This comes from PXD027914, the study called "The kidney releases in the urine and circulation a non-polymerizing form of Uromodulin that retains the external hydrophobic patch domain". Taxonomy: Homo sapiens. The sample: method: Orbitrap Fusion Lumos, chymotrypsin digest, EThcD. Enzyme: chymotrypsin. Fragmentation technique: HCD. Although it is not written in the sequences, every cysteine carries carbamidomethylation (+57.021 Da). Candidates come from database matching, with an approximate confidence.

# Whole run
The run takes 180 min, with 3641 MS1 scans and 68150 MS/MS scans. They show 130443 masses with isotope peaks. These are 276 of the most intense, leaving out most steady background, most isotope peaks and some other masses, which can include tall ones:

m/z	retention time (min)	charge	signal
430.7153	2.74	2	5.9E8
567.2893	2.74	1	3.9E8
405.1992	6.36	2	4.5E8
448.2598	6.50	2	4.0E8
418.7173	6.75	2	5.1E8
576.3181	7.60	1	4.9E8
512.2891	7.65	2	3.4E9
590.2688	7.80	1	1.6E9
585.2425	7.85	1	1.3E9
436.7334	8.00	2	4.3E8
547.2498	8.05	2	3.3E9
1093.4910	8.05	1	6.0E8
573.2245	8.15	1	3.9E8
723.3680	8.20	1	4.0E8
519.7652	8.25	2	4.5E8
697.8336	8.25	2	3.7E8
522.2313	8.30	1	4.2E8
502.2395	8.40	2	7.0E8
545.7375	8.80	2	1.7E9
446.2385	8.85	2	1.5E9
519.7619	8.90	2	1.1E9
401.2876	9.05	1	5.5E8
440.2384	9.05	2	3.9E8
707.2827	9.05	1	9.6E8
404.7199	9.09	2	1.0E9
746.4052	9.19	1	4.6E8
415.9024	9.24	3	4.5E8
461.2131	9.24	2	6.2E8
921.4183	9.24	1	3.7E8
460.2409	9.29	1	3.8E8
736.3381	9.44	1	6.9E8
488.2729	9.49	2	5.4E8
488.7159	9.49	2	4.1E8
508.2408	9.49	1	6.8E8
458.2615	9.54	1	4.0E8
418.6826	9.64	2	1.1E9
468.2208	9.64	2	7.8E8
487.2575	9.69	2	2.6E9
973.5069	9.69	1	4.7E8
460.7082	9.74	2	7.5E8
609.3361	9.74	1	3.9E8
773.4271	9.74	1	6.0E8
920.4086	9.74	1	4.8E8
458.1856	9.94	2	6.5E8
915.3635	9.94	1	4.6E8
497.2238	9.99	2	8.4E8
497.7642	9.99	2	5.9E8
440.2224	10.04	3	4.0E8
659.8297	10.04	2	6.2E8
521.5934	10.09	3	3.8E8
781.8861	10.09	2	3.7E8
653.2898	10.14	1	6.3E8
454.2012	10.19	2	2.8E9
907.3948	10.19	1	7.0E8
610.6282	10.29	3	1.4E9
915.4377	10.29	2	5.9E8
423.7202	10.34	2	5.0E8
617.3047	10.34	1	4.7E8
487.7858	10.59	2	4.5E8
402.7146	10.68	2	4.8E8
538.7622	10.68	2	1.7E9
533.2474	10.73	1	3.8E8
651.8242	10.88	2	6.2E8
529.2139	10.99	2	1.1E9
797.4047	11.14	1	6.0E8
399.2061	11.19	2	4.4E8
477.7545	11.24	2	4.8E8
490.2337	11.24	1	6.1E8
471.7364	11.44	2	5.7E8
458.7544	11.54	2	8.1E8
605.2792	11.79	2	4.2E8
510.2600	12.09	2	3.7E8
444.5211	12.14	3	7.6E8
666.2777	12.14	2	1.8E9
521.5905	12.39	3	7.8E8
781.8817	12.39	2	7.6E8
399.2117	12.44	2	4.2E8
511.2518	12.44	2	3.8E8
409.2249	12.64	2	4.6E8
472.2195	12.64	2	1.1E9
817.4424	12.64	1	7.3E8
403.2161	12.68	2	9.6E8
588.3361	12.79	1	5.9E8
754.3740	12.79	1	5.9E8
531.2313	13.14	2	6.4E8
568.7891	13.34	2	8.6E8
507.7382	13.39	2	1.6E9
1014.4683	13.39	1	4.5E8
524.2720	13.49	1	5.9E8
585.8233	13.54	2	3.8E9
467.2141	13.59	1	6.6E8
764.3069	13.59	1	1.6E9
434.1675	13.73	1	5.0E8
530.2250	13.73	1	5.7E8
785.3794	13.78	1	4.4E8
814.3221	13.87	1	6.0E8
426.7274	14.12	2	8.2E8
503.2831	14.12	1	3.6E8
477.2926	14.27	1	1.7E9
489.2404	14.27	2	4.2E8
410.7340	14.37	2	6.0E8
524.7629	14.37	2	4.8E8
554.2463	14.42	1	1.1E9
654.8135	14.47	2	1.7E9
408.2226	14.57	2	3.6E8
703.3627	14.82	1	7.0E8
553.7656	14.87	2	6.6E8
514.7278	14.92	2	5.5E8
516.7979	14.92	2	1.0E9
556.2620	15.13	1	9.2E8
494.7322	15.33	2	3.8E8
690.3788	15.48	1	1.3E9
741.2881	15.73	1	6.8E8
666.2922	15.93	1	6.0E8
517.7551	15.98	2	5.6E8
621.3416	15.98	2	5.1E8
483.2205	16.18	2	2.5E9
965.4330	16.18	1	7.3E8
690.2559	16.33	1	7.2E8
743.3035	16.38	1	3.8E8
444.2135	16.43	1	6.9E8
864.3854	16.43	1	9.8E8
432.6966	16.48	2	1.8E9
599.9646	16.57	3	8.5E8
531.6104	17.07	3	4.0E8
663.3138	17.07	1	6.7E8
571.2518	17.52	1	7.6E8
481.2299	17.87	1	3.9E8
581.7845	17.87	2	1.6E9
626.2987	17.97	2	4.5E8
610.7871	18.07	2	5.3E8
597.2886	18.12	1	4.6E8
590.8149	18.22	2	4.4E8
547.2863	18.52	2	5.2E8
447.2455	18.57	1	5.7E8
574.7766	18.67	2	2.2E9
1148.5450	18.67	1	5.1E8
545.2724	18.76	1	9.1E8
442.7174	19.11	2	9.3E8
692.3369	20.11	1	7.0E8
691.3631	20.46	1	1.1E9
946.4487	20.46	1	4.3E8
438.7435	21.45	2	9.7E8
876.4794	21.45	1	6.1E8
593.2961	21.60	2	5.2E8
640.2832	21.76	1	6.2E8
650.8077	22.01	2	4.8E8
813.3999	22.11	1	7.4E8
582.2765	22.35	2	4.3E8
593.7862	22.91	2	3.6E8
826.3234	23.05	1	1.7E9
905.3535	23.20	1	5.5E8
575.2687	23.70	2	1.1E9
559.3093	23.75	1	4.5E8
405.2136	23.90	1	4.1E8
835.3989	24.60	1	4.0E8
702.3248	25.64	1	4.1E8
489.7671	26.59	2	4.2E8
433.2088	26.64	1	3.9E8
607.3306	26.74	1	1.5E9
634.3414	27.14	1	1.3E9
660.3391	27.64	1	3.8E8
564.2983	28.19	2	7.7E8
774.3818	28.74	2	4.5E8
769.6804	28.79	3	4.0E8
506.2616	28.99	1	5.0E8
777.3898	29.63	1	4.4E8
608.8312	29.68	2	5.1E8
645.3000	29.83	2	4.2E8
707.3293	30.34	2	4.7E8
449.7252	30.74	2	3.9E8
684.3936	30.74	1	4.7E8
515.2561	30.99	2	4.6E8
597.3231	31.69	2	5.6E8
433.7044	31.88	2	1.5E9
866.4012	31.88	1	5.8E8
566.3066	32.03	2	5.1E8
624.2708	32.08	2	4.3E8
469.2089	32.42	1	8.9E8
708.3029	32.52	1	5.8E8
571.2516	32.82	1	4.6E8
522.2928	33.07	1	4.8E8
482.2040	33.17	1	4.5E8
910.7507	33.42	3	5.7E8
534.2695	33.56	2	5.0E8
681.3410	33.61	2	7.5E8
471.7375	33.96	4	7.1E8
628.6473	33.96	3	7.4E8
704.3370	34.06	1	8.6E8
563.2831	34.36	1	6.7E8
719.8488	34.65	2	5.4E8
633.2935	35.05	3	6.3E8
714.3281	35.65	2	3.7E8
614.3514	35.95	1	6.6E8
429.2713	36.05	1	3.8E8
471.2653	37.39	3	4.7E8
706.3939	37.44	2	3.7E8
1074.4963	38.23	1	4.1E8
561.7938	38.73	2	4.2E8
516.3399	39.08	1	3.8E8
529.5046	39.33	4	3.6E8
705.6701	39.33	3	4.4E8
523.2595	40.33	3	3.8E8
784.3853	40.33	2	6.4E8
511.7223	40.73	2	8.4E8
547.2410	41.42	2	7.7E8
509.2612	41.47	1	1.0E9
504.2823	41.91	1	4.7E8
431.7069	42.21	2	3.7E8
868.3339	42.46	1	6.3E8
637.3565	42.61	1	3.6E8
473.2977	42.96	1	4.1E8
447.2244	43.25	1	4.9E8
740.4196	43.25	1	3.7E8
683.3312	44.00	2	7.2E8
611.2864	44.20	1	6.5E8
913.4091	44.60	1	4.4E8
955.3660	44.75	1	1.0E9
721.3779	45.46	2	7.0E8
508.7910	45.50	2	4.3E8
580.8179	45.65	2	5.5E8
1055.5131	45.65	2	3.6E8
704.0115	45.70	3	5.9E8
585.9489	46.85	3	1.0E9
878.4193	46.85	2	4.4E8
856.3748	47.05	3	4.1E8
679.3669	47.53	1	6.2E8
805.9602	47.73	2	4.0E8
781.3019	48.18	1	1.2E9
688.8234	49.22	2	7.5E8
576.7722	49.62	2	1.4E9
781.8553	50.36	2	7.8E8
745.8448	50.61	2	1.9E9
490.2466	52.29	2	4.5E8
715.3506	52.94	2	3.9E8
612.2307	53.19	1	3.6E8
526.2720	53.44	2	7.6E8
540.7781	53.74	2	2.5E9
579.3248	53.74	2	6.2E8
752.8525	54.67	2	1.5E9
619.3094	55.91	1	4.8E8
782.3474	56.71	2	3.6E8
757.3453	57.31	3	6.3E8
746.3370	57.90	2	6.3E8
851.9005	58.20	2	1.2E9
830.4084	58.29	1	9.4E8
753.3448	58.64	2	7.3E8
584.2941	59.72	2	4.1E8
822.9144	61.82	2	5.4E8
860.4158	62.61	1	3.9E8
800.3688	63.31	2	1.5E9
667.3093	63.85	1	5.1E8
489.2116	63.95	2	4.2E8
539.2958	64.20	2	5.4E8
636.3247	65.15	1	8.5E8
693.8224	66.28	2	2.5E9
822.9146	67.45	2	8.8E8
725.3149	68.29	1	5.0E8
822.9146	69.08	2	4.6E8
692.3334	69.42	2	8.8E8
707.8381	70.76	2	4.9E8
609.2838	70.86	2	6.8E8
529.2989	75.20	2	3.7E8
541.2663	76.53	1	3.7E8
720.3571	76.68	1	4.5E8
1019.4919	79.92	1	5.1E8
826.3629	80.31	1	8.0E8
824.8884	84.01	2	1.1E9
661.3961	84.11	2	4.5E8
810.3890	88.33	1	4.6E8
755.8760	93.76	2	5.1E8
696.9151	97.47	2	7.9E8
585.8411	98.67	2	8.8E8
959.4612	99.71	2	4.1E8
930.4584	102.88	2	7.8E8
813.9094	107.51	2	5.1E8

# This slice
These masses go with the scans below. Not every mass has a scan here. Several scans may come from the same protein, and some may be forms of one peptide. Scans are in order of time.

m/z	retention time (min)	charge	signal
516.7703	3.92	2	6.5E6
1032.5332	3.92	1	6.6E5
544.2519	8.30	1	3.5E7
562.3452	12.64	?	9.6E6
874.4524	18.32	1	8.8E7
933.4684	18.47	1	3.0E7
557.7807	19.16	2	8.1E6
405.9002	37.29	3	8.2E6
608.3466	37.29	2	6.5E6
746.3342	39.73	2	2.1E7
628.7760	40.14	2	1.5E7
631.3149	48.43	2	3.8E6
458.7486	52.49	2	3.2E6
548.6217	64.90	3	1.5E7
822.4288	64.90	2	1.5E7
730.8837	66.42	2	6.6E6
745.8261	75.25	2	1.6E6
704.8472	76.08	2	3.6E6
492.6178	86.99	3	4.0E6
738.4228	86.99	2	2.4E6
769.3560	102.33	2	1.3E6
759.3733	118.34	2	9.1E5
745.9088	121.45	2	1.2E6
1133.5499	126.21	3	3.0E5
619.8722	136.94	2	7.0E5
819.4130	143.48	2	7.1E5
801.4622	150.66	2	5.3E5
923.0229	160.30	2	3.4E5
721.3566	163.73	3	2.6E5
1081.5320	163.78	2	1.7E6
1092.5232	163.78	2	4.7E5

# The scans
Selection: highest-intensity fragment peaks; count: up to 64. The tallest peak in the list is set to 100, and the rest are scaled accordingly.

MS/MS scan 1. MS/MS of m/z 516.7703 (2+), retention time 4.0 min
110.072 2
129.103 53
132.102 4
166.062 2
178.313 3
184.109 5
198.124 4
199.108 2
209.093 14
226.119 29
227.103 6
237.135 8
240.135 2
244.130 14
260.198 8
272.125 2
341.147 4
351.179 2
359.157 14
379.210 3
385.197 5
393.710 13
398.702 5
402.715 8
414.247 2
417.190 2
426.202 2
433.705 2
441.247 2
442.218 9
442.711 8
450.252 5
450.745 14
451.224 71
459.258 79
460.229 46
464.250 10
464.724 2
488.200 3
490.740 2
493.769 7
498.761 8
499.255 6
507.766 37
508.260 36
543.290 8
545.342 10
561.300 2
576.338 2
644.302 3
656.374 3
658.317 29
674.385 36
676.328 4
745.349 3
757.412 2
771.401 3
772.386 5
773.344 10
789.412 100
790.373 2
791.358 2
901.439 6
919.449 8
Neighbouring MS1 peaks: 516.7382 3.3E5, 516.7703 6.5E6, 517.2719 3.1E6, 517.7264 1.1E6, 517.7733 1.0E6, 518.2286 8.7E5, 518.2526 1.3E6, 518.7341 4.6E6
Fragment matches:
- y1 +L, 132.10
- y2 +K, 260.20
- y4 +RE, 545.34
- y5 +E, 674.39
- y6 +D, 789.41
- y7(2+) +K, 459.26
- b2 +DK, 244.13
- b3 +D, 359.16
- b4 +E, 488.20
- b5 +R, 644.30
- b6 +E, 773.34
- b7 +K, 901.44
- b7(2+), 451.22
- y5-H2O, 656.37
- y6-H2O, 771.40
- y6-NH3, 772.39
- y7-H2O(2+), 450.25
- y7-NH3(2+), 450.75
- b2-H2O, 226.12
- b2-NH3, 227.10
- b3-H2O, 341.15
- b7-H2O(2+), 442.22
- b7-NH3(2+), 442.71
- a6, 745.35
- precursor-H2O(2+), 507.77
- precursor-NH3(2+), 508.26
- internal-REK, 414.25
- internal-EREK, 543.29
Best match: DKDEREKL (99%)
Protein: FRAS1-related extracellular matrix protein 2 (FREM2, Q5SZK8)

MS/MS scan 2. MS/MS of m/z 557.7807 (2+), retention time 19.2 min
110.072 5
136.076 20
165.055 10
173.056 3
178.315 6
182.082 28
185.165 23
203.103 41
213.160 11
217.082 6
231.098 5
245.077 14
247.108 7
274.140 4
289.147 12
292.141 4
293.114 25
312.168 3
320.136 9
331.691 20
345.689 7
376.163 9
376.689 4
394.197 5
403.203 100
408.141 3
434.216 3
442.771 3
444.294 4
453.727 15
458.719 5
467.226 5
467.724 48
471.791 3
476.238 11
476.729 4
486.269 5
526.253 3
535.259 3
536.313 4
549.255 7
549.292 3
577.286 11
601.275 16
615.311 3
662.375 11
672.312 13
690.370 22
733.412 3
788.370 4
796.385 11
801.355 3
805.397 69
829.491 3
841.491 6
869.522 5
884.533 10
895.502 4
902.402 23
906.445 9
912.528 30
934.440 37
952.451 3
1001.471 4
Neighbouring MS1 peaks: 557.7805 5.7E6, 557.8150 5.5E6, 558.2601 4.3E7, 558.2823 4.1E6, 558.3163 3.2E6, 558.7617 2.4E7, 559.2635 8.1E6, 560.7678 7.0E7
Fragment matches:
- y1 +Y, 182.08
- y3 +HG, 376.16
- y5 +PQ, 601.28
- y6 +A, 672.31
- y7 +E, 801.36
- y8 +T, 902.40
- y9 +V, 1001.47
- b2 +IV, 213.16
- a2, 185.17
- immonium H, 110.07
- immonium Y, 136.08
Best match: IVTEAPQHGY (99%)
Protein: FRAS1-related extracellular matrix protein 2 (FREM2, Q5SZK8)

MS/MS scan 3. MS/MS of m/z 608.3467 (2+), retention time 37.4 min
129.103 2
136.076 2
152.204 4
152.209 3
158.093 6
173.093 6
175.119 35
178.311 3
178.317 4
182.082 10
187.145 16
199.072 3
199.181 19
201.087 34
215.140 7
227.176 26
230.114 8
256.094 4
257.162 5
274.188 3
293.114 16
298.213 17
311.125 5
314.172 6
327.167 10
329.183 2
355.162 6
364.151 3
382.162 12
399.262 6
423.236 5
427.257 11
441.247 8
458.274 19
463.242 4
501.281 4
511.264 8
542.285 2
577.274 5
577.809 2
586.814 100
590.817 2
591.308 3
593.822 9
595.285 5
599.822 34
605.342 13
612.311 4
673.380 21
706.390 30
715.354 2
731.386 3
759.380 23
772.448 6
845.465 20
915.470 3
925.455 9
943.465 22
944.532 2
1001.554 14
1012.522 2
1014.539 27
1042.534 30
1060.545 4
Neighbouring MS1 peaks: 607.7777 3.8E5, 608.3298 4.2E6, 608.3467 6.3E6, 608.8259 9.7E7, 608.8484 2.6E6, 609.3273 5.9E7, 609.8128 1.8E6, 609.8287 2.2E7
Fragment matches:
- y4, 463.24
- y6 +PI, 673.38
- y7 +V, 772.45
- y9 +TQ, 1001.55
- y9(2+), 501.28
- b2 +TI, 215.14
- a2, 187.15
Best match: TITQVPIHGHL (90%)
Protein: FRAS1-related extracellular matrix protein 2 (FREM2, Q5SZK8)

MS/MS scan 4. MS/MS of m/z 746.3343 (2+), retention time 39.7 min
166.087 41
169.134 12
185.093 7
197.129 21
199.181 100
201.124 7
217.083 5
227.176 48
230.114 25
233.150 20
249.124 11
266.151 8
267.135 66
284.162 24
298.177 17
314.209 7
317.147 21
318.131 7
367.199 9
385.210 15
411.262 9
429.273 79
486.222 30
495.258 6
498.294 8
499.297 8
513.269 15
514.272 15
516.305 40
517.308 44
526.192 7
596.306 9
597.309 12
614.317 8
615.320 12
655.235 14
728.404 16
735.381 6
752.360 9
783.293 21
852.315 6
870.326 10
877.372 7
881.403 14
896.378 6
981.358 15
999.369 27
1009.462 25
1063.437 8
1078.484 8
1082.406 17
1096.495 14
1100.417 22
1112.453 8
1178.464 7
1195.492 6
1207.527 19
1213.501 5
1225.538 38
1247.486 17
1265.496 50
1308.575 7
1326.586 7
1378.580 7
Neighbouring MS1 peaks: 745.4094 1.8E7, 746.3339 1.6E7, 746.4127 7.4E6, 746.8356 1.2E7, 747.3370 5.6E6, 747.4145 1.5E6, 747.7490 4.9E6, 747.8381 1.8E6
Fragment matches:
- y1 +F, 166.09
- y2 +T, 267.14
- y7, 877.37
- y9 +GE, 1063.44
- y10 +D, 1178.46
- y11 +S, 1265.50
- y12 +L, 1378.58
- b2 +IL, 227.18
- b3 +S, 314.21
- b7, 752.36
- b8 +E, 881.40
- b9 +Q, 1009.46
- b10 +S, 1096.50
- b11 +E, 1225.54
- b12 +T, 1326.59
- y2-H2O, 249.12
- y11-H2O, 1247.49
- b10-H2O, 1078.48
- b11-H2O, 1207.53
- b12-H2O, 1308.58
- a2, 199.18
- internal-LS, 201.12
- internal-SE, 217.08
- internal-SET, 318.13
Best match: ILSDGEHEQSETF (99%)
Protein: FRAS1-related extracellular matrix protein 2 (FREM2, Q5SZK8)

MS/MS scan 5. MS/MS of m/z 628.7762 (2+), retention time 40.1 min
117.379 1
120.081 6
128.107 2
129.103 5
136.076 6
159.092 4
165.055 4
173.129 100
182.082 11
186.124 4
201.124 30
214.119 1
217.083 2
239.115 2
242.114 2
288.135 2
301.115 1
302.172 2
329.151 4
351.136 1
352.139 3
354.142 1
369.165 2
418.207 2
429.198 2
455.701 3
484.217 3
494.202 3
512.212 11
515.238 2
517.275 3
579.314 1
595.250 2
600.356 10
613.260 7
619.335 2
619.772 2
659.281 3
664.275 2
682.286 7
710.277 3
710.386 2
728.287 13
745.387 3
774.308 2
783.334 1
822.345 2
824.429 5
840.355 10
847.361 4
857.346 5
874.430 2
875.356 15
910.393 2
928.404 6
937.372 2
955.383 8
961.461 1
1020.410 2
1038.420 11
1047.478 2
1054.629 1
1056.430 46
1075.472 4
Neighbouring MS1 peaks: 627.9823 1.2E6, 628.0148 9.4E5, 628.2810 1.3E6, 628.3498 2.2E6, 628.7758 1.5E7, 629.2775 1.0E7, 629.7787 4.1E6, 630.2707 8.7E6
Fragment matches:
- y1 +Y, 182.08
- y2 +F, 329.15
- y5 +HTD, 682.29
- y6 +T, 783.33
- y7 +G, 840.36
- y8 +D, 955.38
- y9 +T, 1056.43
- b2 +TV, 201.12
- b3 +T, 302.17
- b9, 928.40
- b10 +F, 1075.47
- y5-H2O, 664.28
- y7-H2O, 822.35
- y8-H2O, 937.37
- y9-H2O, 1038.42
- b9-H2O, 910.39
- b9-H2O(2+), 455.70
- a2, 173.13
- a10, 1047.48
- precursor-H2O(2+), 619.77
- internal-TD, 217.08
- internal-TH, 239.12
- internal-HTD, 354.14
- immonium F, 120.08
- immonium Y, 136.08
Best match: TVTDGTHTDFY (99%)
Protein: FRAS1-related extracellular matrix protein 2 (FREM2, Q5SZK8) (or a close relative)

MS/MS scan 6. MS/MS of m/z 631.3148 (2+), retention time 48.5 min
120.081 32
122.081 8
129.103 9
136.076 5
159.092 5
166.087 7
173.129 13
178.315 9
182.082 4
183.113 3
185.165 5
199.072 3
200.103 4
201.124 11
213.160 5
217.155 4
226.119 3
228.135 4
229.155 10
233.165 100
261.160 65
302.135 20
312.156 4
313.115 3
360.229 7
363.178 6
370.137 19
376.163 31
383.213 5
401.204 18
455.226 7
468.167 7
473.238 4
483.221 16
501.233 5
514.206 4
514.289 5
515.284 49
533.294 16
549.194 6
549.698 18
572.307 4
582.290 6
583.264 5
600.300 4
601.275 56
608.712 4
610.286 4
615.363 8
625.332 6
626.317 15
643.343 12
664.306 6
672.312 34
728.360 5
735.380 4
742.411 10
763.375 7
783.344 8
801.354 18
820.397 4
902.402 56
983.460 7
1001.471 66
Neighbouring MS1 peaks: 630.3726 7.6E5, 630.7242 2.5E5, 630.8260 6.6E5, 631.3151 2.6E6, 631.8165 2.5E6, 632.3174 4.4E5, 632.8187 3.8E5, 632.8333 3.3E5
Compared with scan 2, the neutral mass is about 147.07 Da heavier. The peaks in common include that scan's y1, y3, y5, y6, y7, y8 and y9. Shifted by that mass: that scan's b2 to 360.23 (b3 here).
Fragment matches:
- y1 +Y, 182.08
- y3 +HG, 376.16
- y5 +PQ, 601.28
- y6 +A, 672.31
- y7 +E, 801.35
- y8 +T, 902.40
- y9 +V, 1001.47
- b2 +FI, 261.16
- b3 +V, 360.23
- y7-H2O, 783.34
- y9-H2O, 983.46
- b5-H2O, 572.31
- b6-H2O, 643.34
- a2, 233.17
- internal-VT-CO, 173.13
- internal-VT-H2O, 183.11
- internal-IV-CO, 185.17
- internal-VT, 201.12
- internal-IV, 213.16
- internal-PQ, 226.12
- internal-TEA, 302.14
- internal-PQH, 363.18
- internal-VTEA, 401.20
- immonium F, 120.08
- immonium Y, 136.08
Best match: FIVTEAPQHGY (99%)
Protein: FRAS1-related extracellular matrix protein 2 (FREM2, Q5SZK8)

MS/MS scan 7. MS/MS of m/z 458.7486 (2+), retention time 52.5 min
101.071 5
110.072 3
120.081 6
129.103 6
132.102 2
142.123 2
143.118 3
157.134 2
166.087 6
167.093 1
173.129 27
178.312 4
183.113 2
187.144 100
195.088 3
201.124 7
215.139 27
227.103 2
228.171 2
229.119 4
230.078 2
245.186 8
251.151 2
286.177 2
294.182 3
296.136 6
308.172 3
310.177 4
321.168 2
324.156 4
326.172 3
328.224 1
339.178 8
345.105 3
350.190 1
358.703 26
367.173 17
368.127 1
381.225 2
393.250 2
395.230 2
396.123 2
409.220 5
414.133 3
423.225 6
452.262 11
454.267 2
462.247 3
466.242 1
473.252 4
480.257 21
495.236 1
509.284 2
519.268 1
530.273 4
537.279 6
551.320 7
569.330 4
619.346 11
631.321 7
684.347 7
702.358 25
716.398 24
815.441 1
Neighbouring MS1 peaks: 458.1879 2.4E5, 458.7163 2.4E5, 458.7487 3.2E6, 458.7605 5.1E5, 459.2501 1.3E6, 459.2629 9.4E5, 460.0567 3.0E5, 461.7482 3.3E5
Fragment matches:
- y1 +F, 166.09
- y4 +HLG, 473.25
- y5 +G, 530.27
- y6 +T, 631.32
- y7 +A, 702.36
- y8 +L, 815.44
- b2 +TL, 215.14
- b3 +A, 286.18
- y7-H2O, 684.35
- a2, 187.14
- internal-GH-CO, 167.09
- internal-GH, 195.09
- internal-HL, 251.15
- internal-TGH, 296.14
- internal-GHL, 308.17
- internal-ATGH, 367.17
- internal-TGHL, 409.22
- immonium H, 110.07
- immonium F, 120.08
Best match: TLATGHLGF (99%)
Protein: FRAS1-related extracellular matrix protein 2 (FREM2, Q5SZK8)

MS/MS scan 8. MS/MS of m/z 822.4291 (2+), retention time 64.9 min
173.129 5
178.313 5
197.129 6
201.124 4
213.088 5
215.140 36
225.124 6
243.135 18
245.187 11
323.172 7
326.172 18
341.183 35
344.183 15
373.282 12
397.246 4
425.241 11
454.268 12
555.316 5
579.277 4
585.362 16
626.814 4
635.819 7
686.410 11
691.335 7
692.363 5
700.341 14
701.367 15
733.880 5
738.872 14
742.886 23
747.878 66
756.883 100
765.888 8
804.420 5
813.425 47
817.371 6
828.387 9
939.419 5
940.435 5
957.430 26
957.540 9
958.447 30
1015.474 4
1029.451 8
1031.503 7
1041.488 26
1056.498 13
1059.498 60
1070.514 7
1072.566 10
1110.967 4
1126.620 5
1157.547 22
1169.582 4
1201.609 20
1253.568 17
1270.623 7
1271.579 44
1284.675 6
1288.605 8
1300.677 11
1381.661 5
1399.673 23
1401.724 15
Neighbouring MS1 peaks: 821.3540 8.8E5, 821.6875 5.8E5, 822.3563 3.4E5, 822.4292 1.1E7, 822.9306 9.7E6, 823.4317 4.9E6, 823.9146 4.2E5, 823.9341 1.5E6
Fragment matches:
- y2 +LL, 245.19
- y3 +K, 373.28
- y5 +PD, 585.36
- y6 +T, 686.41
- y8 +RD, 957.54
- y9 +D, 1072.57
- y10 +E, 1201.61
- y11 +V, 1300.68
- y12 +T, 1401.72
- y12(2+), 701.37
- b2 +EL, 243.14
- b3 +T, 344.18
- b8, 958.45
- b9 +T, 1059.50
- b11 +PD, 1271.58
- b12 +K, 1399.67
- b12(2+), 700.34
- b13(2+) +L, 756.88
- y12-H2O(2+), 692.36
- b2-H2O, 225.12
- b3-H2O, 326.17
- b4-H2O, 425.24
- b8-H2O, 940.44
- b9-H2O, 1041.49
- b11-H2O, 1253.57
- b12-H2O, 1381.66
- b12-H2O(2+), 691.34
- b13-H2O(2+), 747.88
- a2, 215.14
- a9, 1031.50
- precursor-H2O(2+), 813.43
- internal-TV-CO, 173.13
- internal-TV, 201.12
- internal-PD, 213.09
- internal-PDK, 341.18
- internal-PDKL, 454.27
Best match: ELTVEDRDTPDKLL (99%)
Protein: FRAS1-related extracellular matrix protein 2 (FREM2, Q5SZK8)

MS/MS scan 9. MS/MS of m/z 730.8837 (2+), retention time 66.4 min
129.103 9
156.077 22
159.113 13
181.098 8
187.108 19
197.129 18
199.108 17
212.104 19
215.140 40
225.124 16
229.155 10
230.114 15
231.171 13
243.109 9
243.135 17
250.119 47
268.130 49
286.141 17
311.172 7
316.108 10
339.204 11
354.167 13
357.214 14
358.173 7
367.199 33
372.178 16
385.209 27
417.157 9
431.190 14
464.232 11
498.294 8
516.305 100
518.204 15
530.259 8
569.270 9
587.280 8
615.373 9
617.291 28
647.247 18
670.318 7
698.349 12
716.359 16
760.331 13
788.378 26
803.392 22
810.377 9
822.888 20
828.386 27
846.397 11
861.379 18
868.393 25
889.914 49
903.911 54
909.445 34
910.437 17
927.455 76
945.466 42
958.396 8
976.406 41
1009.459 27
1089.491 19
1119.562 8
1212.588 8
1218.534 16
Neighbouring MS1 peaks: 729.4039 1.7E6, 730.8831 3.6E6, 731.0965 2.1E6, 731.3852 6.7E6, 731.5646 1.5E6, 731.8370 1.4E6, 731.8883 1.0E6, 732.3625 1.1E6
Fragment matches:
- y2 +VL, 231.17
- y5 +PTS, 516.31
- y6 +V, 615.37
- b2 +TQ, 230.11
- b3 +Q, 358.17
- b6 +GTA, 587.28
- b9 +TGT, 846.40
- b10 +V, 945.47
- y5-H2O, 498.29
- b2-H2O, 212.10
- b6-H2O, 569.27
- b7-H2O, 670.32
- b9-H2O, 828.39
- b10-H2O, 927.46
- b13-H2O, 1212.59
- internal-PTS-H2O, 268.13
- internal-PTS, 286.14
- internal-VPTS, 385.21
Best match: TQQGTATGTVPTSVL (90%)
Protein: FRAS1-related extracellular matrix protein 2 (FREM2, Q5SZK8)

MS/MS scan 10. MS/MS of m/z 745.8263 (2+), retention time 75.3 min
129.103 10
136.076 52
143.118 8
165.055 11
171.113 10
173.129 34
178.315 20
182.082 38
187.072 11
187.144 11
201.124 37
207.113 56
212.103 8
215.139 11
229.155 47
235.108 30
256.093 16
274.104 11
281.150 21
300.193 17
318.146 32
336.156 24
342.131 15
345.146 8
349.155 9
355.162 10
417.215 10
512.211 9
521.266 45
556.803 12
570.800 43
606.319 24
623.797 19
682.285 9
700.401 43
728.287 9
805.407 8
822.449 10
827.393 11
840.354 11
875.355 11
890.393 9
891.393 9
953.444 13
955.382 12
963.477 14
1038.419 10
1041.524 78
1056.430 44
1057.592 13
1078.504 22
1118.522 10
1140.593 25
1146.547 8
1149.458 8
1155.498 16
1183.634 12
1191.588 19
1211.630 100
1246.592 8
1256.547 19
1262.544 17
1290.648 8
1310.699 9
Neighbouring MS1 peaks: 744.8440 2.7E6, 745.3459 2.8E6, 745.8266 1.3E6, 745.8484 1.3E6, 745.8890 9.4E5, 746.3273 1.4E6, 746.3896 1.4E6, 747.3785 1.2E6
Against scan 5, the neutral mass is about 234.10 Da heavier. Shared peaks include that scan's y1, y5, y7, y8 and y9.
Fragment matches:
- y1 +Y, 182.08
- y5, 682.29
- y7 +GT, 840.35
- y8 +D, 955.38
- y9 +T, 1056.43
- y10 +V, 1155.50
- y11 +T, 1256.55
- b2 +SF, 235.11
- b3 +T, 336.16
- y9-H2O, 1038.42
- b3-H2O, 318.15
- b4-H2O, 417.22
- a2, 207.11
- internal-TDG-H2O, 256.09
- internal-TDG, 274.10
- immonium Y, 136.08
Best match: SFTVTDGTHTDFY (99%)
Protein: FRAS1-related extracellular matrix protein 2 (FREM2, Q5SZK8)

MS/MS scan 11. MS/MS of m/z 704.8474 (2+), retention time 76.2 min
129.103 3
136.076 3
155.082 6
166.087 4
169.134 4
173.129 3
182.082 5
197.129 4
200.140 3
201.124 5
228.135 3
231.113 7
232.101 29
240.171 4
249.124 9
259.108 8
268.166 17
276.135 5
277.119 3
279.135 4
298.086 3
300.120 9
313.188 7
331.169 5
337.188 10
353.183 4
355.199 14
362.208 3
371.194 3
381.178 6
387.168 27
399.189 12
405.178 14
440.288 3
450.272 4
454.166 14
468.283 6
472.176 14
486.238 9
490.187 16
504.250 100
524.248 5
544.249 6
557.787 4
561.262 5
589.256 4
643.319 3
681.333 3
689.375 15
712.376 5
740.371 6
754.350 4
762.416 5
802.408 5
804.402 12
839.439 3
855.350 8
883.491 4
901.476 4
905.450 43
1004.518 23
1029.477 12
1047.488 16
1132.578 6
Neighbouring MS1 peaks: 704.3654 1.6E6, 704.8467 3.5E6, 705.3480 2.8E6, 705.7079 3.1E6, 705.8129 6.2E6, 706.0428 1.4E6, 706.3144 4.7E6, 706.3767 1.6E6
Fragment matches:
- y1 +F, 166.09
- y3 +PV, 362.21
- y6 +GRN, 689.38
- y7 +D, 804.40
- y8 +T, 905.45
- y9 +V, 1004.52
- y10 +Q, 1132.58
- b2 +EF, 277.12
- b3 +Q, 405.18
- b4 +V, 504.25
- b9, 1047.49
- b9(2+), 524.25
- y10-H2O(2+), 557.79
- b2-H2O, 259.11
- b3-H2O, 387.17
- b4-H2O, 486.24
- b9-H2O, 1029.48
- a2, 249.12
- internal-PV-CO, 169.13
- internal-VT-CO, 173.13
- internal-PV, 197.13
- internal-QV-CO, 200.14
- internal-VT, 201.12
- internal-QV, 228.14
- internal-FQ, 276.14
Best match: EFQVTDGRNPVF (99%)
Protein: FRAS1-related extracellular matrix protein 2 (FREM2, Q5SZK8)

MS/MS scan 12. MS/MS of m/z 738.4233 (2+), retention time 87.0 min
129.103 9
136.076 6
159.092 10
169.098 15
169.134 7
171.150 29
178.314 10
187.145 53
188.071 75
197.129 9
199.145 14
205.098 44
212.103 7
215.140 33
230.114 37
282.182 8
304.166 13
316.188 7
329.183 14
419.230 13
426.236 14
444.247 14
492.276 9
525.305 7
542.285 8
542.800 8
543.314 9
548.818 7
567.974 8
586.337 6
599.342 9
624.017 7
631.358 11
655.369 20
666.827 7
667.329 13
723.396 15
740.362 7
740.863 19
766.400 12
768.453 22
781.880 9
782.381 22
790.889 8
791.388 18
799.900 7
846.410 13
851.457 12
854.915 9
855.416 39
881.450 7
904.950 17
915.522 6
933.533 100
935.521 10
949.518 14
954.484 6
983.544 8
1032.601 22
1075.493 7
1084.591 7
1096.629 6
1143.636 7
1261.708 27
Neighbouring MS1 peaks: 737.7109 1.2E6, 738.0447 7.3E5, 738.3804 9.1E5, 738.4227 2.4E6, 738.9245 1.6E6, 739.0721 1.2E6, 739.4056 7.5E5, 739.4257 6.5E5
Compared with scan 3, the neutral mass is about 260.15 Da heavier. The peaks in common include scan 3's b2. Shifted by that mass, divided by the ion's charge: scan 3's y4 to 723.40 (y6 here), y6 to 933.53 (y8 here), y7 to 1032.60 (y9 here), y9 to 1261.71 (y11 here), y9(2+) to 631.36 (y11(2+) here).
Fragment matches:
- y5, 586.34
- y6 +H, 723.40
- y8 +PI, 933.53
- y9 +V, 1032.60
- y11 +TQ, 1261.71
- y11(2+), 631.36
- b2 +TI, 215.14
- b3 +T, 316.19
- b4 +Q, 444.25
- b5 +V, 543.31
- b10, 1084.59
- b10(2+), 542.80
- b11(2+) +L, 599.34
- y10-NH3, 1143.64
- b2-H2O, 197.13
- b4-H2O, 426.24
- b5-H2O, 525.31
- a2, 187.15
- internal-TQV, 329.18
- internal-PIHGH, 542.29
- internal-PIHGHL, 655.37
Best match: TITQVPIHGHLLF (99%)
Protein: FRAS1-related extracellular matrix protein 2 (FREM2, Q5SZK8)

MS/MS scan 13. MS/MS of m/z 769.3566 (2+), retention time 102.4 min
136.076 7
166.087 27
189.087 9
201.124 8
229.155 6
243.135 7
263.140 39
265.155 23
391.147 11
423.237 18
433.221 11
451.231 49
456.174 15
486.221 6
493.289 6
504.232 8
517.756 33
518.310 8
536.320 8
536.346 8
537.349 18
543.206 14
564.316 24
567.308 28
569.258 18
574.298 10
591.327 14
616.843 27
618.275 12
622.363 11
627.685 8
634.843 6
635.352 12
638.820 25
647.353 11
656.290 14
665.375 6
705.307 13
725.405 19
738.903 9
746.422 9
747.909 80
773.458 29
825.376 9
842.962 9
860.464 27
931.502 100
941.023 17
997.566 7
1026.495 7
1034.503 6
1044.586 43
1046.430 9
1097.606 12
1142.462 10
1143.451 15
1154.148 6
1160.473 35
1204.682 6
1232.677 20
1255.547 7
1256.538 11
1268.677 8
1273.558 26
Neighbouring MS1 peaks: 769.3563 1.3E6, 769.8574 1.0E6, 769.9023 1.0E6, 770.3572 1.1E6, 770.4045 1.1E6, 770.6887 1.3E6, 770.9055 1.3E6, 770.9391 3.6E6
Fragment matches:
- y1 +F, 166.09
- y2 +V, 265.16
- b2 +ST, 189.09
- b4 +SD, 391.15
- b5 +L, 504.23
- b6 +N, 618.28
- b7 +S, 705.31
- b10 +PDE, 1046.43
- b11 +N, 1160.47
- b12 +L, 1273.56
- b5-H2O, 486.22
- b11-H2O, 1142.46
- b11-NH3, 1143.45
- b12-H2O, 1255.55
- b12-NH3, 1256.54
Best match: STSDLNSPDENLVF (99%)
Protein: FRAS1-related extracellular matrix protein 2 (FREM2, Q5SZK8)

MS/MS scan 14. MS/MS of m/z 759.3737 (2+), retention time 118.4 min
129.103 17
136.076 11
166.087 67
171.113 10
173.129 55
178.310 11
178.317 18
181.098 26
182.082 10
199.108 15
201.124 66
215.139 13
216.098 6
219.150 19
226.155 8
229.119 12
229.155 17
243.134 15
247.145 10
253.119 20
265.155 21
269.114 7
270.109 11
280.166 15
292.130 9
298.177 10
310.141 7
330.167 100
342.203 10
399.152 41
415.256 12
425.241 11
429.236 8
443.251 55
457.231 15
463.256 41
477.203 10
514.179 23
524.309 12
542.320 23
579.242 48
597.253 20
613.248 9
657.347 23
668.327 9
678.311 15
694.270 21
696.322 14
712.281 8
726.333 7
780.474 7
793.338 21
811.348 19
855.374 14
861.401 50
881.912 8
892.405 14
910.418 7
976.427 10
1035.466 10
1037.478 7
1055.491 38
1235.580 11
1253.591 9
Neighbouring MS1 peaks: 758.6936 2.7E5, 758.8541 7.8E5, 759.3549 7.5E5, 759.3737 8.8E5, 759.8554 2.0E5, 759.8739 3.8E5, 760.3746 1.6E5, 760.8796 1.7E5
Fragment matches:
- y1 +F, 166.09
- y2 +V, 265.16
- y4 +PT, 463.26
- y8, 861.40
- y9 +D, 976.43
- b2 +TV, 201.12
- b3 +E, 330.17
- b4 +I, 443.25
- b5 +V, 542.32
- b6 +D, 657.35
- b10, 1055.49
- b12 +PT, 1253.59
- y2-H2O, 247.15
- b4-H2O, 425.24
- b5-H2O, 524.31
- b10-H2O, 1037.48
- b12-H2O, 1235.58
- a2, 173.13
- a4, 415.26
- internal-PT-CO, 171.11
- internal-PT-H2O, 181.10
- internal-PT, 199.11
- internal-EI-CO, 215.14
- internal-VE, 229.12
- internal-EI, 243.13
- internal-DPG, 270.11
- internal-PTV-H2O, 280.17
- internal-PTV, 298.18
- internal-VEI, 342.20
- internal-PGDE, 399.15
- internal-EIVD, 457.23
- internal-PGDEPT, 597.25
Best match: TVEIVDPGDEPTVF (99%)
Protein: FRAS1-related extracellular matrix protein 2 (FREM2, Q5SZK8)

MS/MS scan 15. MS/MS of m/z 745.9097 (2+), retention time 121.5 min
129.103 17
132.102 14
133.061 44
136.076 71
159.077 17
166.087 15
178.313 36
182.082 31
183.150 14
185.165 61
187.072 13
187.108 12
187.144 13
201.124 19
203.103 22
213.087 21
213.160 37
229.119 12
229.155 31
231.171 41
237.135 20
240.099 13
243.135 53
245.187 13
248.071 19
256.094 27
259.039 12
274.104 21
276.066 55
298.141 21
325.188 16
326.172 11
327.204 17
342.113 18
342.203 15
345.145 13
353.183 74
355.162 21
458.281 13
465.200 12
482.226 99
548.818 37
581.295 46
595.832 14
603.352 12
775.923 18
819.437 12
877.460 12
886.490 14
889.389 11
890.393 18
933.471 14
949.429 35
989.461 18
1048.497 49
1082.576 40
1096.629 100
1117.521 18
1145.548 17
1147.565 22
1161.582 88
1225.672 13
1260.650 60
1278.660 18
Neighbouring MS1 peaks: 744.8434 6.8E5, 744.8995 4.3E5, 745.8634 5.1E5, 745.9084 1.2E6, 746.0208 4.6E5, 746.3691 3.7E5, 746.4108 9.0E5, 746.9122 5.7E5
Fragment matches:
- y1 +L, 132.10
- y2 +V, 231.17
- y11, 1278.66
- b2 +LV, 213.16
- b3 +N, 327.20
- b8, 933.47
- b10 +LD, 1161.58
- b10(2+), 581.30
- b11 +V, 1260.65
- a2, 185.17
Best match: LVNEDSKFLDVVL (95%)
Protein: FRAS1-related extracellular matrix protein 2 (FREM2, Q5SZK8)

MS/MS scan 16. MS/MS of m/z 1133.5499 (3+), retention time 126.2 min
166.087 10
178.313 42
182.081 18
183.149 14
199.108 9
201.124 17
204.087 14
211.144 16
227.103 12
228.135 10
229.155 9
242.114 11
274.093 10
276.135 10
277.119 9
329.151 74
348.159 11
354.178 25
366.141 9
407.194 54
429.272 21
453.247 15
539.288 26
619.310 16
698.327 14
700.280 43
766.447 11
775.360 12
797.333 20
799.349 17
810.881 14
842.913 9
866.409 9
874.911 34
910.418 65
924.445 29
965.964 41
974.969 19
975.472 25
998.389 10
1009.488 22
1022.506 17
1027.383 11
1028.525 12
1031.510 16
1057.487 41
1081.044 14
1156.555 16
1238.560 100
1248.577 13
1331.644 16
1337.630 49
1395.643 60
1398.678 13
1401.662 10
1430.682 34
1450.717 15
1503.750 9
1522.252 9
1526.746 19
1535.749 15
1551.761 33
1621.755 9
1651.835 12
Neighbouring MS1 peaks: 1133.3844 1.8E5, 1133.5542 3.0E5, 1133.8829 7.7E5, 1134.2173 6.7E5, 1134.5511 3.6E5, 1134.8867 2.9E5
Fragment matches:
- y1 +Y, 182.08
- y2 +F, 329.15
- y4 +PI, 539.29
- y10, 1238.56
- y11 +V, 1337.63
- y12 +I, 1450.72
- y13 +T, 1551.76
- b2 +LS, 201.12
- b3 +M(+15.99), 348.16
- b9, 975.47
- b12 +GSE, 1248.58
- b13 +F, 1395.64
- b13(2+), 698.33
- b15(2+) +PG, 775.36
- b16(2+) +A, 810.88
- b17(2+) +Q, 874.91
- b18(2+) +V, 924.45
- b19(2+) +T, 974.97
- b20(2+) +I, 1031.51
- b21(2+) +V, 1081.04
- b27(2+), 1430.68
- b29(2+) +PI, 1535.75
- b13-CH4SO, 1331.64
- b19-H2O(2+), 965.96
- b20-H2O(2+), 1022.51
- b29-H2O(2+), 1526.75
- internal-PI-CO, 183.15
- internal-EP-CO, 199.11
- internal-PI, 211.14
- internal-EP, 227.10
- internal-QV, 228.14
- internal-EF, 277.12
- internal-PGAQ, 354.18
- internal-PGAQV, 453.25
- internal-PDKDDE, 700.28
Best match: LSM(+15.99)PM(+15.99)GGRIGSEFPGAQVTIVPDKDDEPIFY (99%)
Protein: FRAS1-related extracellular matrix protein 2 (FREM2, Q5SZK8)

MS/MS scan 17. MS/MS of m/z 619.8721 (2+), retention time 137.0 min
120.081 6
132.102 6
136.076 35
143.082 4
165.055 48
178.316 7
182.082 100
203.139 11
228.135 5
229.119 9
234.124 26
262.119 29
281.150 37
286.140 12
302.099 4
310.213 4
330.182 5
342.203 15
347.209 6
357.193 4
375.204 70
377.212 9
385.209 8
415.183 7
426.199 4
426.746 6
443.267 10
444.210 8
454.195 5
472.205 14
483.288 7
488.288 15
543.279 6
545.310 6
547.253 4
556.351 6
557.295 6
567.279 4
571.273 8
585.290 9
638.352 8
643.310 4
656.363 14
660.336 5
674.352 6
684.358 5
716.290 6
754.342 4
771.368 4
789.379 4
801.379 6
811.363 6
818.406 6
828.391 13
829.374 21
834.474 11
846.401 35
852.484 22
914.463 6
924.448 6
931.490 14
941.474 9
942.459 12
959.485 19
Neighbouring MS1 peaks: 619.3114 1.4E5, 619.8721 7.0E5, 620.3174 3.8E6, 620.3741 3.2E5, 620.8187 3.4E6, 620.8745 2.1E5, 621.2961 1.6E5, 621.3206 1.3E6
Fragment matches:
- y1 +L, 132.10
- y2 +A, 203.14
- b2 +QV, 228.14
- b6, 656.36
- b8 +PV, 852.48
- b6-H2O, 638.35
- b8-H2O, 834.47
Best match: QVVLSEPVLAAL (90%)
Protein: FRAS1-related extracellular matrix protein 2 (FREM2, Q5SZK8)

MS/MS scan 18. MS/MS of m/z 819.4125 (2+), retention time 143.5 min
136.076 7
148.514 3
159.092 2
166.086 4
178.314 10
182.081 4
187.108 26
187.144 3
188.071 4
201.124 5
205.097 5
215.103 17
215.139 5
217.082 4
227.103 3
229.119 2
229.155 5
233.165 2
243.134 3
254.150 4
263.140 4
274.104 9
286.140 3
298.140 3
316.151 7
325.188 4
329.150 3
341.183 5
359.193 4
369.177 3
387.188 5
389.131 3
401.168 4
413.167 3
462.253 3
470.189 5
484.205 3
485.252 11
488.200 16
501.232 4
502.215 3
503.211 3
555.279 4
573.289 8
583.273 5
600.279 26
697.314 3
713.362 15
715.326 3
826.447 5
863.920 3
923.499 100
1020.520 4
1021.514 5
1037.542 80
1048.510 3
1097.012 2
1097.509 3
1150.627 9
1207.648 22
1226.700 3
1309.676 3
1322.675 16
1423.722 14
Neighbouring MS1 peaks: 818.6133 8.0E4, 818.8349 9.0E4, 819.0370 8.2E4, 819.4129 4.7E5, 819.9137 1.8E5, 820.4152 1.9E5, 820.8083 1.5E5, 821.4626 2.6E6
Fragment matches:
- y1 +F, 166.09
- y2 +Y, 329.15
- y3 +R, 485.25
- y4 +D, 600.28
- y5 +I, 713.36
- y6 +L, 826.45
- y7 +P, 923.50
- y7(2+), 462.25
- y8 +N, 1037.54
- y9 +I, 1150.63
- y10 +G, 1207.65
- y11 +D, 1322.68
- y12 +T, 1423.72
- b2 +DV, 215.10
- b3 +T, 316.15
- b5 +DG, 488.20
- b7 +IN, 715.33
- b12, 1309.68
- b3-H2O, 298.14
- b4-H2O, 413.17
- b5-H2O, 470.19
- b6-H2O, 583.27
- b7-H2O, 697.31
- b10-NH3, 1021.51
- a2, 187.11
- internal-VT, 201.12
- internal-TD, 217.08
- internal-ID, 229.12
- internal-TDG, 274.10
- internal-DGI, 286.14
- internal-INP, 325.19
- internal-TDGI, 387.19
- immonium Y, 136.08
Best match: DVTDGINPLIDRYF (99%)
Protein: FRAS1-related extracellular matrix protein 2 (FREM2, Q5SZK8)

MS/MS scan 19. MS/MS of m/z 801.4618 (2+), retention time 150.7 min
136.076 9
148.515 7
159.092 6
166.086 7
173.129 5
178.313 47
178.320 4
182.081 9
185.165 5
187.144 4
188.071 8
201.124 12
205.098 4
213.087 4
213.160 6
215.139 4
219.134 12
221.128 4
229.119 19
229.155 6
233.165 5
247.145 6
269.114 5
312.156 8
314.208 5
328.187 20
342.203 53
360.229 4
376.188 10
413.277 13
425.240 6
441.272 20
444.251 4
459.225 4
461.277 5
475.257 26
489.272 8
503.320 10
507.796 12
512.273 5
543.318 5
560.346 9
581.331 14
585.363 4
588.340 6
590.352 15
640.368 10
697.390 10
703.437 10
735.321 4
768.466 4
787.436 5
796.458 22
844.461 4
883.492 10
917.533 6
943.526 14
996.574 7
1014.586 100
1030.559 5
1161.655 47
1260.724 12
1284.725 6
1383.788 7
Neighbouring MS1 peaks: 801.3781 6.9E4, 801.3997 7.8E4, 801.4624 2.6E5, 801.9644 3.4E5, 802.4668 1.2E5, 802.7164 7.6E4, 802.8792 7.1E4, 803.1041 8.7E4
Fragment matches:
- y2 +SL, 219.13
- y5 +KGV, 503.32
- y6 +S, 590.35
- y7 +I, 703.44
- y9 +DV, 917.53
- y10 +P, 1014.59
- y10(2+), 507.80
- y11 +F, 1161.66
- y11(2+), 581.33
- y12 +V, 1260.72
- b2 +ID, 229.12
- b3 +I, 342.20
- b4 +V, 441.27
- b5 +F, 588.34
- b12, 1284.73
- b13 +V, 1383.79
- y10-H2O, 996.57
- a2, 201.12
- a3, 314.21
- a4, 413.28
- a5, 560.35
- internal-IV-CO, 185.17
- internal-PD, 213.09
- internal-IV, 213.16
- internal-VF, 247.15
- internal-PDV, 312.16
- internal-DIV, 328.19
- internal-IVF, 360.23
- internal-PDVI, 425.24
- internal-VFPD, 459.23
- internal-DIVF, 475.26
- internal-PDVIS, 512.27
- internal-PDVISK, 640.37
Best match: IDIVFPDVISKGVSL (99%)
Protein: FRAS1-related extracellular matrix protein 2 (FREM2, Q5SZK8)

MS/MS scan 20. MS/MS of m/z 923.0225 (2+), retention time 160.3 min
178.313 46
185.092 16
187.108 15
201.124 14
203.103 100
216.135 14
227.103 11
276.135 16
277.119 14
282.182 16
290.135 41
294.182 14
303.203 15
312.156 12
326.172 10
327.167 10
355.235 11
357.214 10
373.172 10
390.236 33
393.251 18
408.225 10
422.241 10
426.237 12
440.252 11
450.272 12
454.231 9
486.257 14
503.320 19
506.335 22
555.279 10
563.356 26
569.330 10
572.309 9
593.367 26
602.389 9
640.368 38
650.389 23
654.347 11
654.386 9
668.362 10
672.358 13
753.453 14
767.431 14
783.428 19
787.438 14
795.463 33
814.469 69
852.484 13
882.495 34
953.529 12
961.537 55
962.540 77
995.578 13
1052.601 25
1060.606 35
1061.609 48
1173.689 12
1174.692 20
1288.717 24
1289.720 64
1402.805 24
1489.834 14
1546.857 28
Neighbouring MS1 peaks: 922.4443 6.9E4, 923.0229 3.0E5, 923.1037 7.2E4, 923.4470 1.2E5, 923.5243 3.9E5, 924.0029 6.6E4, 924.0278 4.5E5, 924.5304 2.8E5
Fragment matches:
- y3 +KGV, 303.20
- y4 +S, 390.24
- y5 +I, 503.32
- y6 +V, 602.39
- y8 +PD, 814.47
- y9 +F, 961.54
- y10 +V, 1060.61
- y11 +I, 1173.69
- y12 +D, 1288.72
- b2 +VS, 187.11
- b4 +IG, 357.21
- b7 +SID, 672.36
- b3-H2O, 282.18
- b5-H2O, 426.24
- b7-H2O, 654.35
- b8-H2O, 767.43
- internal-PDV, 312.16
- internal-GSID, 373.17
- internal-PDVISK, 640.37
Best match: VSIGSIDIVFPDVISKGV (99%)
Protein: FRAS1-related extracellular matrix protein 2 (FREM2, Q5SZK8)

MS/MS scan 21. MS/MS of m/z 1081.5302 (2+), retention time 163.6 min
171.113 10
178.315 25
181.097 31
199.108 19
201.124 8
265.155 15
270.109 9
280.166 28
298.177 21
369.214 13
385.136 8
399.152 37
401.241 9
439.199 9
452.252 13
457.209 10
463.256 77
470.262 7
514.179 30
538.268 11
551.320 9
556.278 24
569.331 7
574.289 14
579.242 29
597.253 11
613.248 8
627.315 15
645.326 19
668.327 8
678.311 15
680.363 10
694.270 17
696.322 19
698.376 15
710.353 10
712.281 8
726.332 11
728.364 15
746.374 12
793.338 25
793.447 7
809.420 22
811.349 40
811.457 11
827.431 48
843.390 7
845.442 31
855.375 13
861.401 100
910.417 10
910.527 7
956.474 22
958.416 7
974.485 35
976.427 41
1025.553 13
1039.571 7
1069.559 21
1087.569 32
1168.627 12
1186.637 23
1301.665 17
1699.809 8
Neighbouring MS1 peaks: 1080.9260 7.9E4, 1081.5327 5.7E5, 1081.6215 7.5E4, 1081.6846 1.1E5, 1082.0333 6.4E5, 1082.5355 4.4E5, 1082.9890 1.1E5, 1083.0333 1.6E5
Against scan 14, the neutral mass is about 644.31 Da heavier. Recurring here: that scan's y2, y4, y8 and y9. Moved by the same mass: that scan's b2 to 845.44 (b8 here), b3 to 974.49 (b9 here), b4 to 1087.57 (b10 here), b5 to 1186.64 (b11 here), b6 to 1301.67 (b12 here).
Fragment matches:
- y2 +VF, 265.16
- y4 +PT, 463.26
- y8, 861.40
- y9 +D, 976.43
- b5, 574.29
- b6 +A, 645.33
- b7 +T, 746.37
- b8 +V, 845.44
- b9 +E, 974.49
- b10 +I, 1087.57
- b11 +V, 1186.64
- b12 +D, 1301.67
- b16, 1699.81
- y8-H2O, 843.39
- y9-H2O, 958.42
- b4-H2O, 457.21
- b5-H2O, 556.28
- b6-H2O, 627.32
- b7-H2O, 728.36
- b8-H2O, 827.43
- b9-H2O, 956.47
- b10-H2O, 1069.56
- b11-H2O, 1168.63
- internal-VA, 171.11
- internal-PT-H2O, 181.10
- internal-PT, 199.11
- internal-TV, 201.12
- internal-DPG, 270.11
- internal-PTV-H2O, 280.17
- internal-PTV, 298.18
- internal-PTVA, 369.21
- internal-DPGD, 385.14
- internal-PGDE, 399.15
- internal-PTVAT, 470.26
- internal-PTVATV, 569.33
- internal-PGDEPT, 597.25
Best match: EFPTVATVEIVDPGDEPTVF (98%)
Protein: FRAS1-related extracellular matrix protein 2 (FREM2, Q5SZK8)

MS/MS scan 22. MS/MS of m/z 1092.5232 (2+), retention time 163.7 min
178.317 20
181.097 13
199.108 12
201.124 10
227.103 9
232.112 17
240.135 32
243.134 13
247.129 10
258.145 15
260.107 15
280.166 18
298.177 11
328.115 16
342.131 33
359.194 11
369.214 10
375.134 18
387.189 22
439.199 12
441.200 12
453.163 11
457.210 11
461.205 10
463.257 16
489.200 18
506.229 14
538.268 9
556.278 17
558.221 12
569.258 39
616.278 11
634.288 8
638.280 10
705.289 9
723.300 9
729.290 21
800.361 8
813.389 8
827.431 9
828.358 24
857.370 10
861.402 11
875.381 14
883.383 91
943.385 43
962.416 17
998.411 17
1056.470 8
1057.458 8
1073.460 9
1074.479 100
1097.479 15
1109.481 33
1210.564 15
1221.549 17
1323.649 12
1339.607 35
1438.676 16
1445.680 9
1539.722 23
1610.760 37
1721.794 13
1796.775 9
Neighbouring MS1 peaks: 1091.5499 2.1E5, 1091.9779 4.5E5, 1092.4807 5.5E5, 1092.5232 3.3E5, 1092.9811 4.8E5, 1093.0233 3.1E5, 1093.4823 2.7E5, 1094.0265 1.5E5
Fragment matches:
- y4, 463.26
- y8, 861.40
- y9 +D(+21.98), 998.41
- y10 +V, 1097.48
- y11 +I, 1210.56
- y12 +E, 1339.61
- y13 +V, 1438.68
- y14 +T, 1539.72
- y15 +A, 1610.76
- b12, 1323.65
- b16, 1721.79
- b4-H2O, 457.21
- b5-H2O, 556.28
- b8-H2O, 827.43
- internal-PTV-H2O, 280.17
- internal-PTV, 298.18
- internal-DEP, 342.13
- internal-PTVA, 369.21
Best match: EFPTVATVEIVDPGDEPTVF with a sodium ion in place of a proton (+21.982 Da); the site is not settled (40%); anything else (60%)
Protein: FRAS1-related extracellular matrix protein 2 (FREM2, Q5SZK8), if the peptide is right

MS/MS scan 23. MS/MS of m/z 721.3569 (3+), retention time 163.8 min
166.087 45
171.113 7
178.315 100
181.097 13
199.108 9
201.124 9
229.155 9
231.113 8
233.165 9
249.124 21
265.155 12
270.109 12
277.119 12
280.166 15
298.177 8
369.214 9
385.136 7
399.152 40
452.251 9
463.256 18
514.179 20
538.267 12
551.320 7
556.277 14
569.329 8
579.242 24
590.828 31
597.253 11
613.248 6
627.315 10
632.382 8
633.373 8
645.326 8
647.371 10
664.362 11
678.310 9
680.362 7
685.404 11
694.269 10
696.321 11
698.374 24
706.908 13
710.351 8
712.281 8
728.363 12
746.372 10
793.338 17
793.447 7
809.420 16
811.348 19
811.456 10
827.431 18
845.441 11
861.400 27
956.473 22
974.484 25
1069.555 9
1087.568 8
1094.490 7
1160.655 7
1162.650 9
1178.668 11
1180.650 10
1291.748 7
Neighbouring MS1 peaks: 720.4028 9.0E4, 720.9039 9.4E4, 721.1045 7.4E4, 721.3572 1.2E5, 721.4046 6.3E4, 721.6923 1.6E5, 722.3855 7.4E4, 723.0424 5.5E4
The same neutral mass as scan 21, in a different charge state and at about the same time. Recurring here: that scan's b6, b7, b8, b9, b10, y2, y4 and y8.
Fragment matches:
- y1 +F, 166.09
- y2 +V, 265.16
- y4 +PT, 463.26
- y8, 861.40
- b2 +EF, 277.12
- b6, 645.33
- b7 +T, 746.37
- b8 +V, 845.44
- b9 +E, 974.48
- b10 +I, 1087.57
- b5-H2O, 556.28
- b6-H2O, 627.32
- b7-H2O, 728.36
- b8-H2O, 827.43
- b9-H2O, 956.47
- b10-H2O, 1069.56
- a2, 249.12
- internal-DPG, 270.11
- internal-PTV-H2O, 280.17
- internal-PTV, 298.18
- internal-PTVA, 369.21
- internal-DPGD, 385.14
- internal-PGDE, 399.15
- internal-PTVATV, 569.33
- internal-PGDEPT, 597.25
Best match: EFPTVATVEIVDPGDEPTVF (98%)
Protein: FRAS1-related extracellular matrix protein 2 (FREM2, Q5SZK8)

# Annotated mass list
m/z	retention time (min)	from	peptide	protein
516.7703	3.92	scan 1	DKDEREKL	FREM2
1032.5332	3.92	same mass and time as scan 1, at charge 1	DKDEREKL	FREM2
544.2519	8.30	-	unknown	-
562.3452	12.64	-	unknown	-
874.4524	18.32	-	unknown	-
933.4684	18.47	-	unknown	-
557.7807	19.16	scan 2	IVTEAPQHGY	FREM2
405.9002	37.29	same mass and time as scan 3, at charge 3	TITQVPIHGHL	FREM2
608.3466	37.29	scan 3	TITQVPIHGHL	FREM2
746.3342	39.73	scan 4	ILSDGEHEQSETF	FREM2
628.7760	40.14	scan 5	TVTDGTHTDFY	FREM2 (or a close relative)
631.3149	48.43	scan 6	FIVTEAPQHGY	FREM2
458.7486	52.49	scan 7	TLATGHLGF	FREM2
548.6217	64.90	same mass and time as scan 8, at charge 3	ELTVEDRDTPDKLL	FREM2
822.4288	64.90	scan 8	ELTVEDRDTPDKLL	FREM2
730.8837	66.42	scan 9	TQQGTATGTVPTSVL	FREM2
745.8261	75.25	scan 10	SFTVTDGTHTDFY	FREM2
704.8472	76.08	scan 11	EFQVTDGRNPVF	FREM2
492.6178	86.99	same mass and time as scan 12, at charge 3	TITQVPIHGHLLF	FREM2
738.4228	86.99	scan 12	TITQVPIHGHLLF	FREM2
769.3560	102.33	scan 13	STSDLNSPDENLVF	FREM2
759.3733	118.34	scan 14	TVEIVDPGDEPTVF	FREM2
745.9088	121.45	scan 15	LVNEDSKFLDVVL	FREM2
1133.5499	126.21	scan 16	LSM(+15.99)PM(+15.99)GGRIGSEFPGAQVTIVPDKDDEPIFY	FREM2
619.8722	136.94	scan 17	QVVLSEPVLAAL	FREM2
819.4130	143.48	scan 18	DVTDGINPLIDRYF	FREM2
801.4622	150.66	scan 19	IDIVFPDVISKGVSL	FREM2
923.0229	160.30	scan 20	VSIGSIDIVFPDVISKGV	FREM2
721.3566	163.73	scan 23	EFPTVATVEIVDPGDEPTVF	FREM2
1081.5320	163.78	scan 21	EFPTVATVEIVDPGDEPTVF	FREM2
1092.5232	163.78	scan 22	EFPTVATVEIVDPGDEPTVF with a sodium ion in place of a proton (+21.982 Da); the site is not settled (only a guess)	FREM2, if the peptide is right

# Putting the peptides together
- Scans 1, 2, 3, 4, 5, 6, 7, 8, 9, 10, 11, 12, 13, 14, 15, 16, 17, 18, 19, 20, 21 and 23: 21 peptides of FRAS1-related extracellular matrix protein 2 (FREM2, Q5SZK8). These scans cover residues 1397-1410, 1412-1431, 1445-1458, 1508-1519, 1555-1568, 1571-1583, 1617-1629, 1669-1677, 1698-1708, 1779-1791, 1841-1885, 1920-1934, 1953-1960 and 1981-2011 of its 3169 residues. 1 of the peptides could also come from a close relative. Scan 22 may belong here too.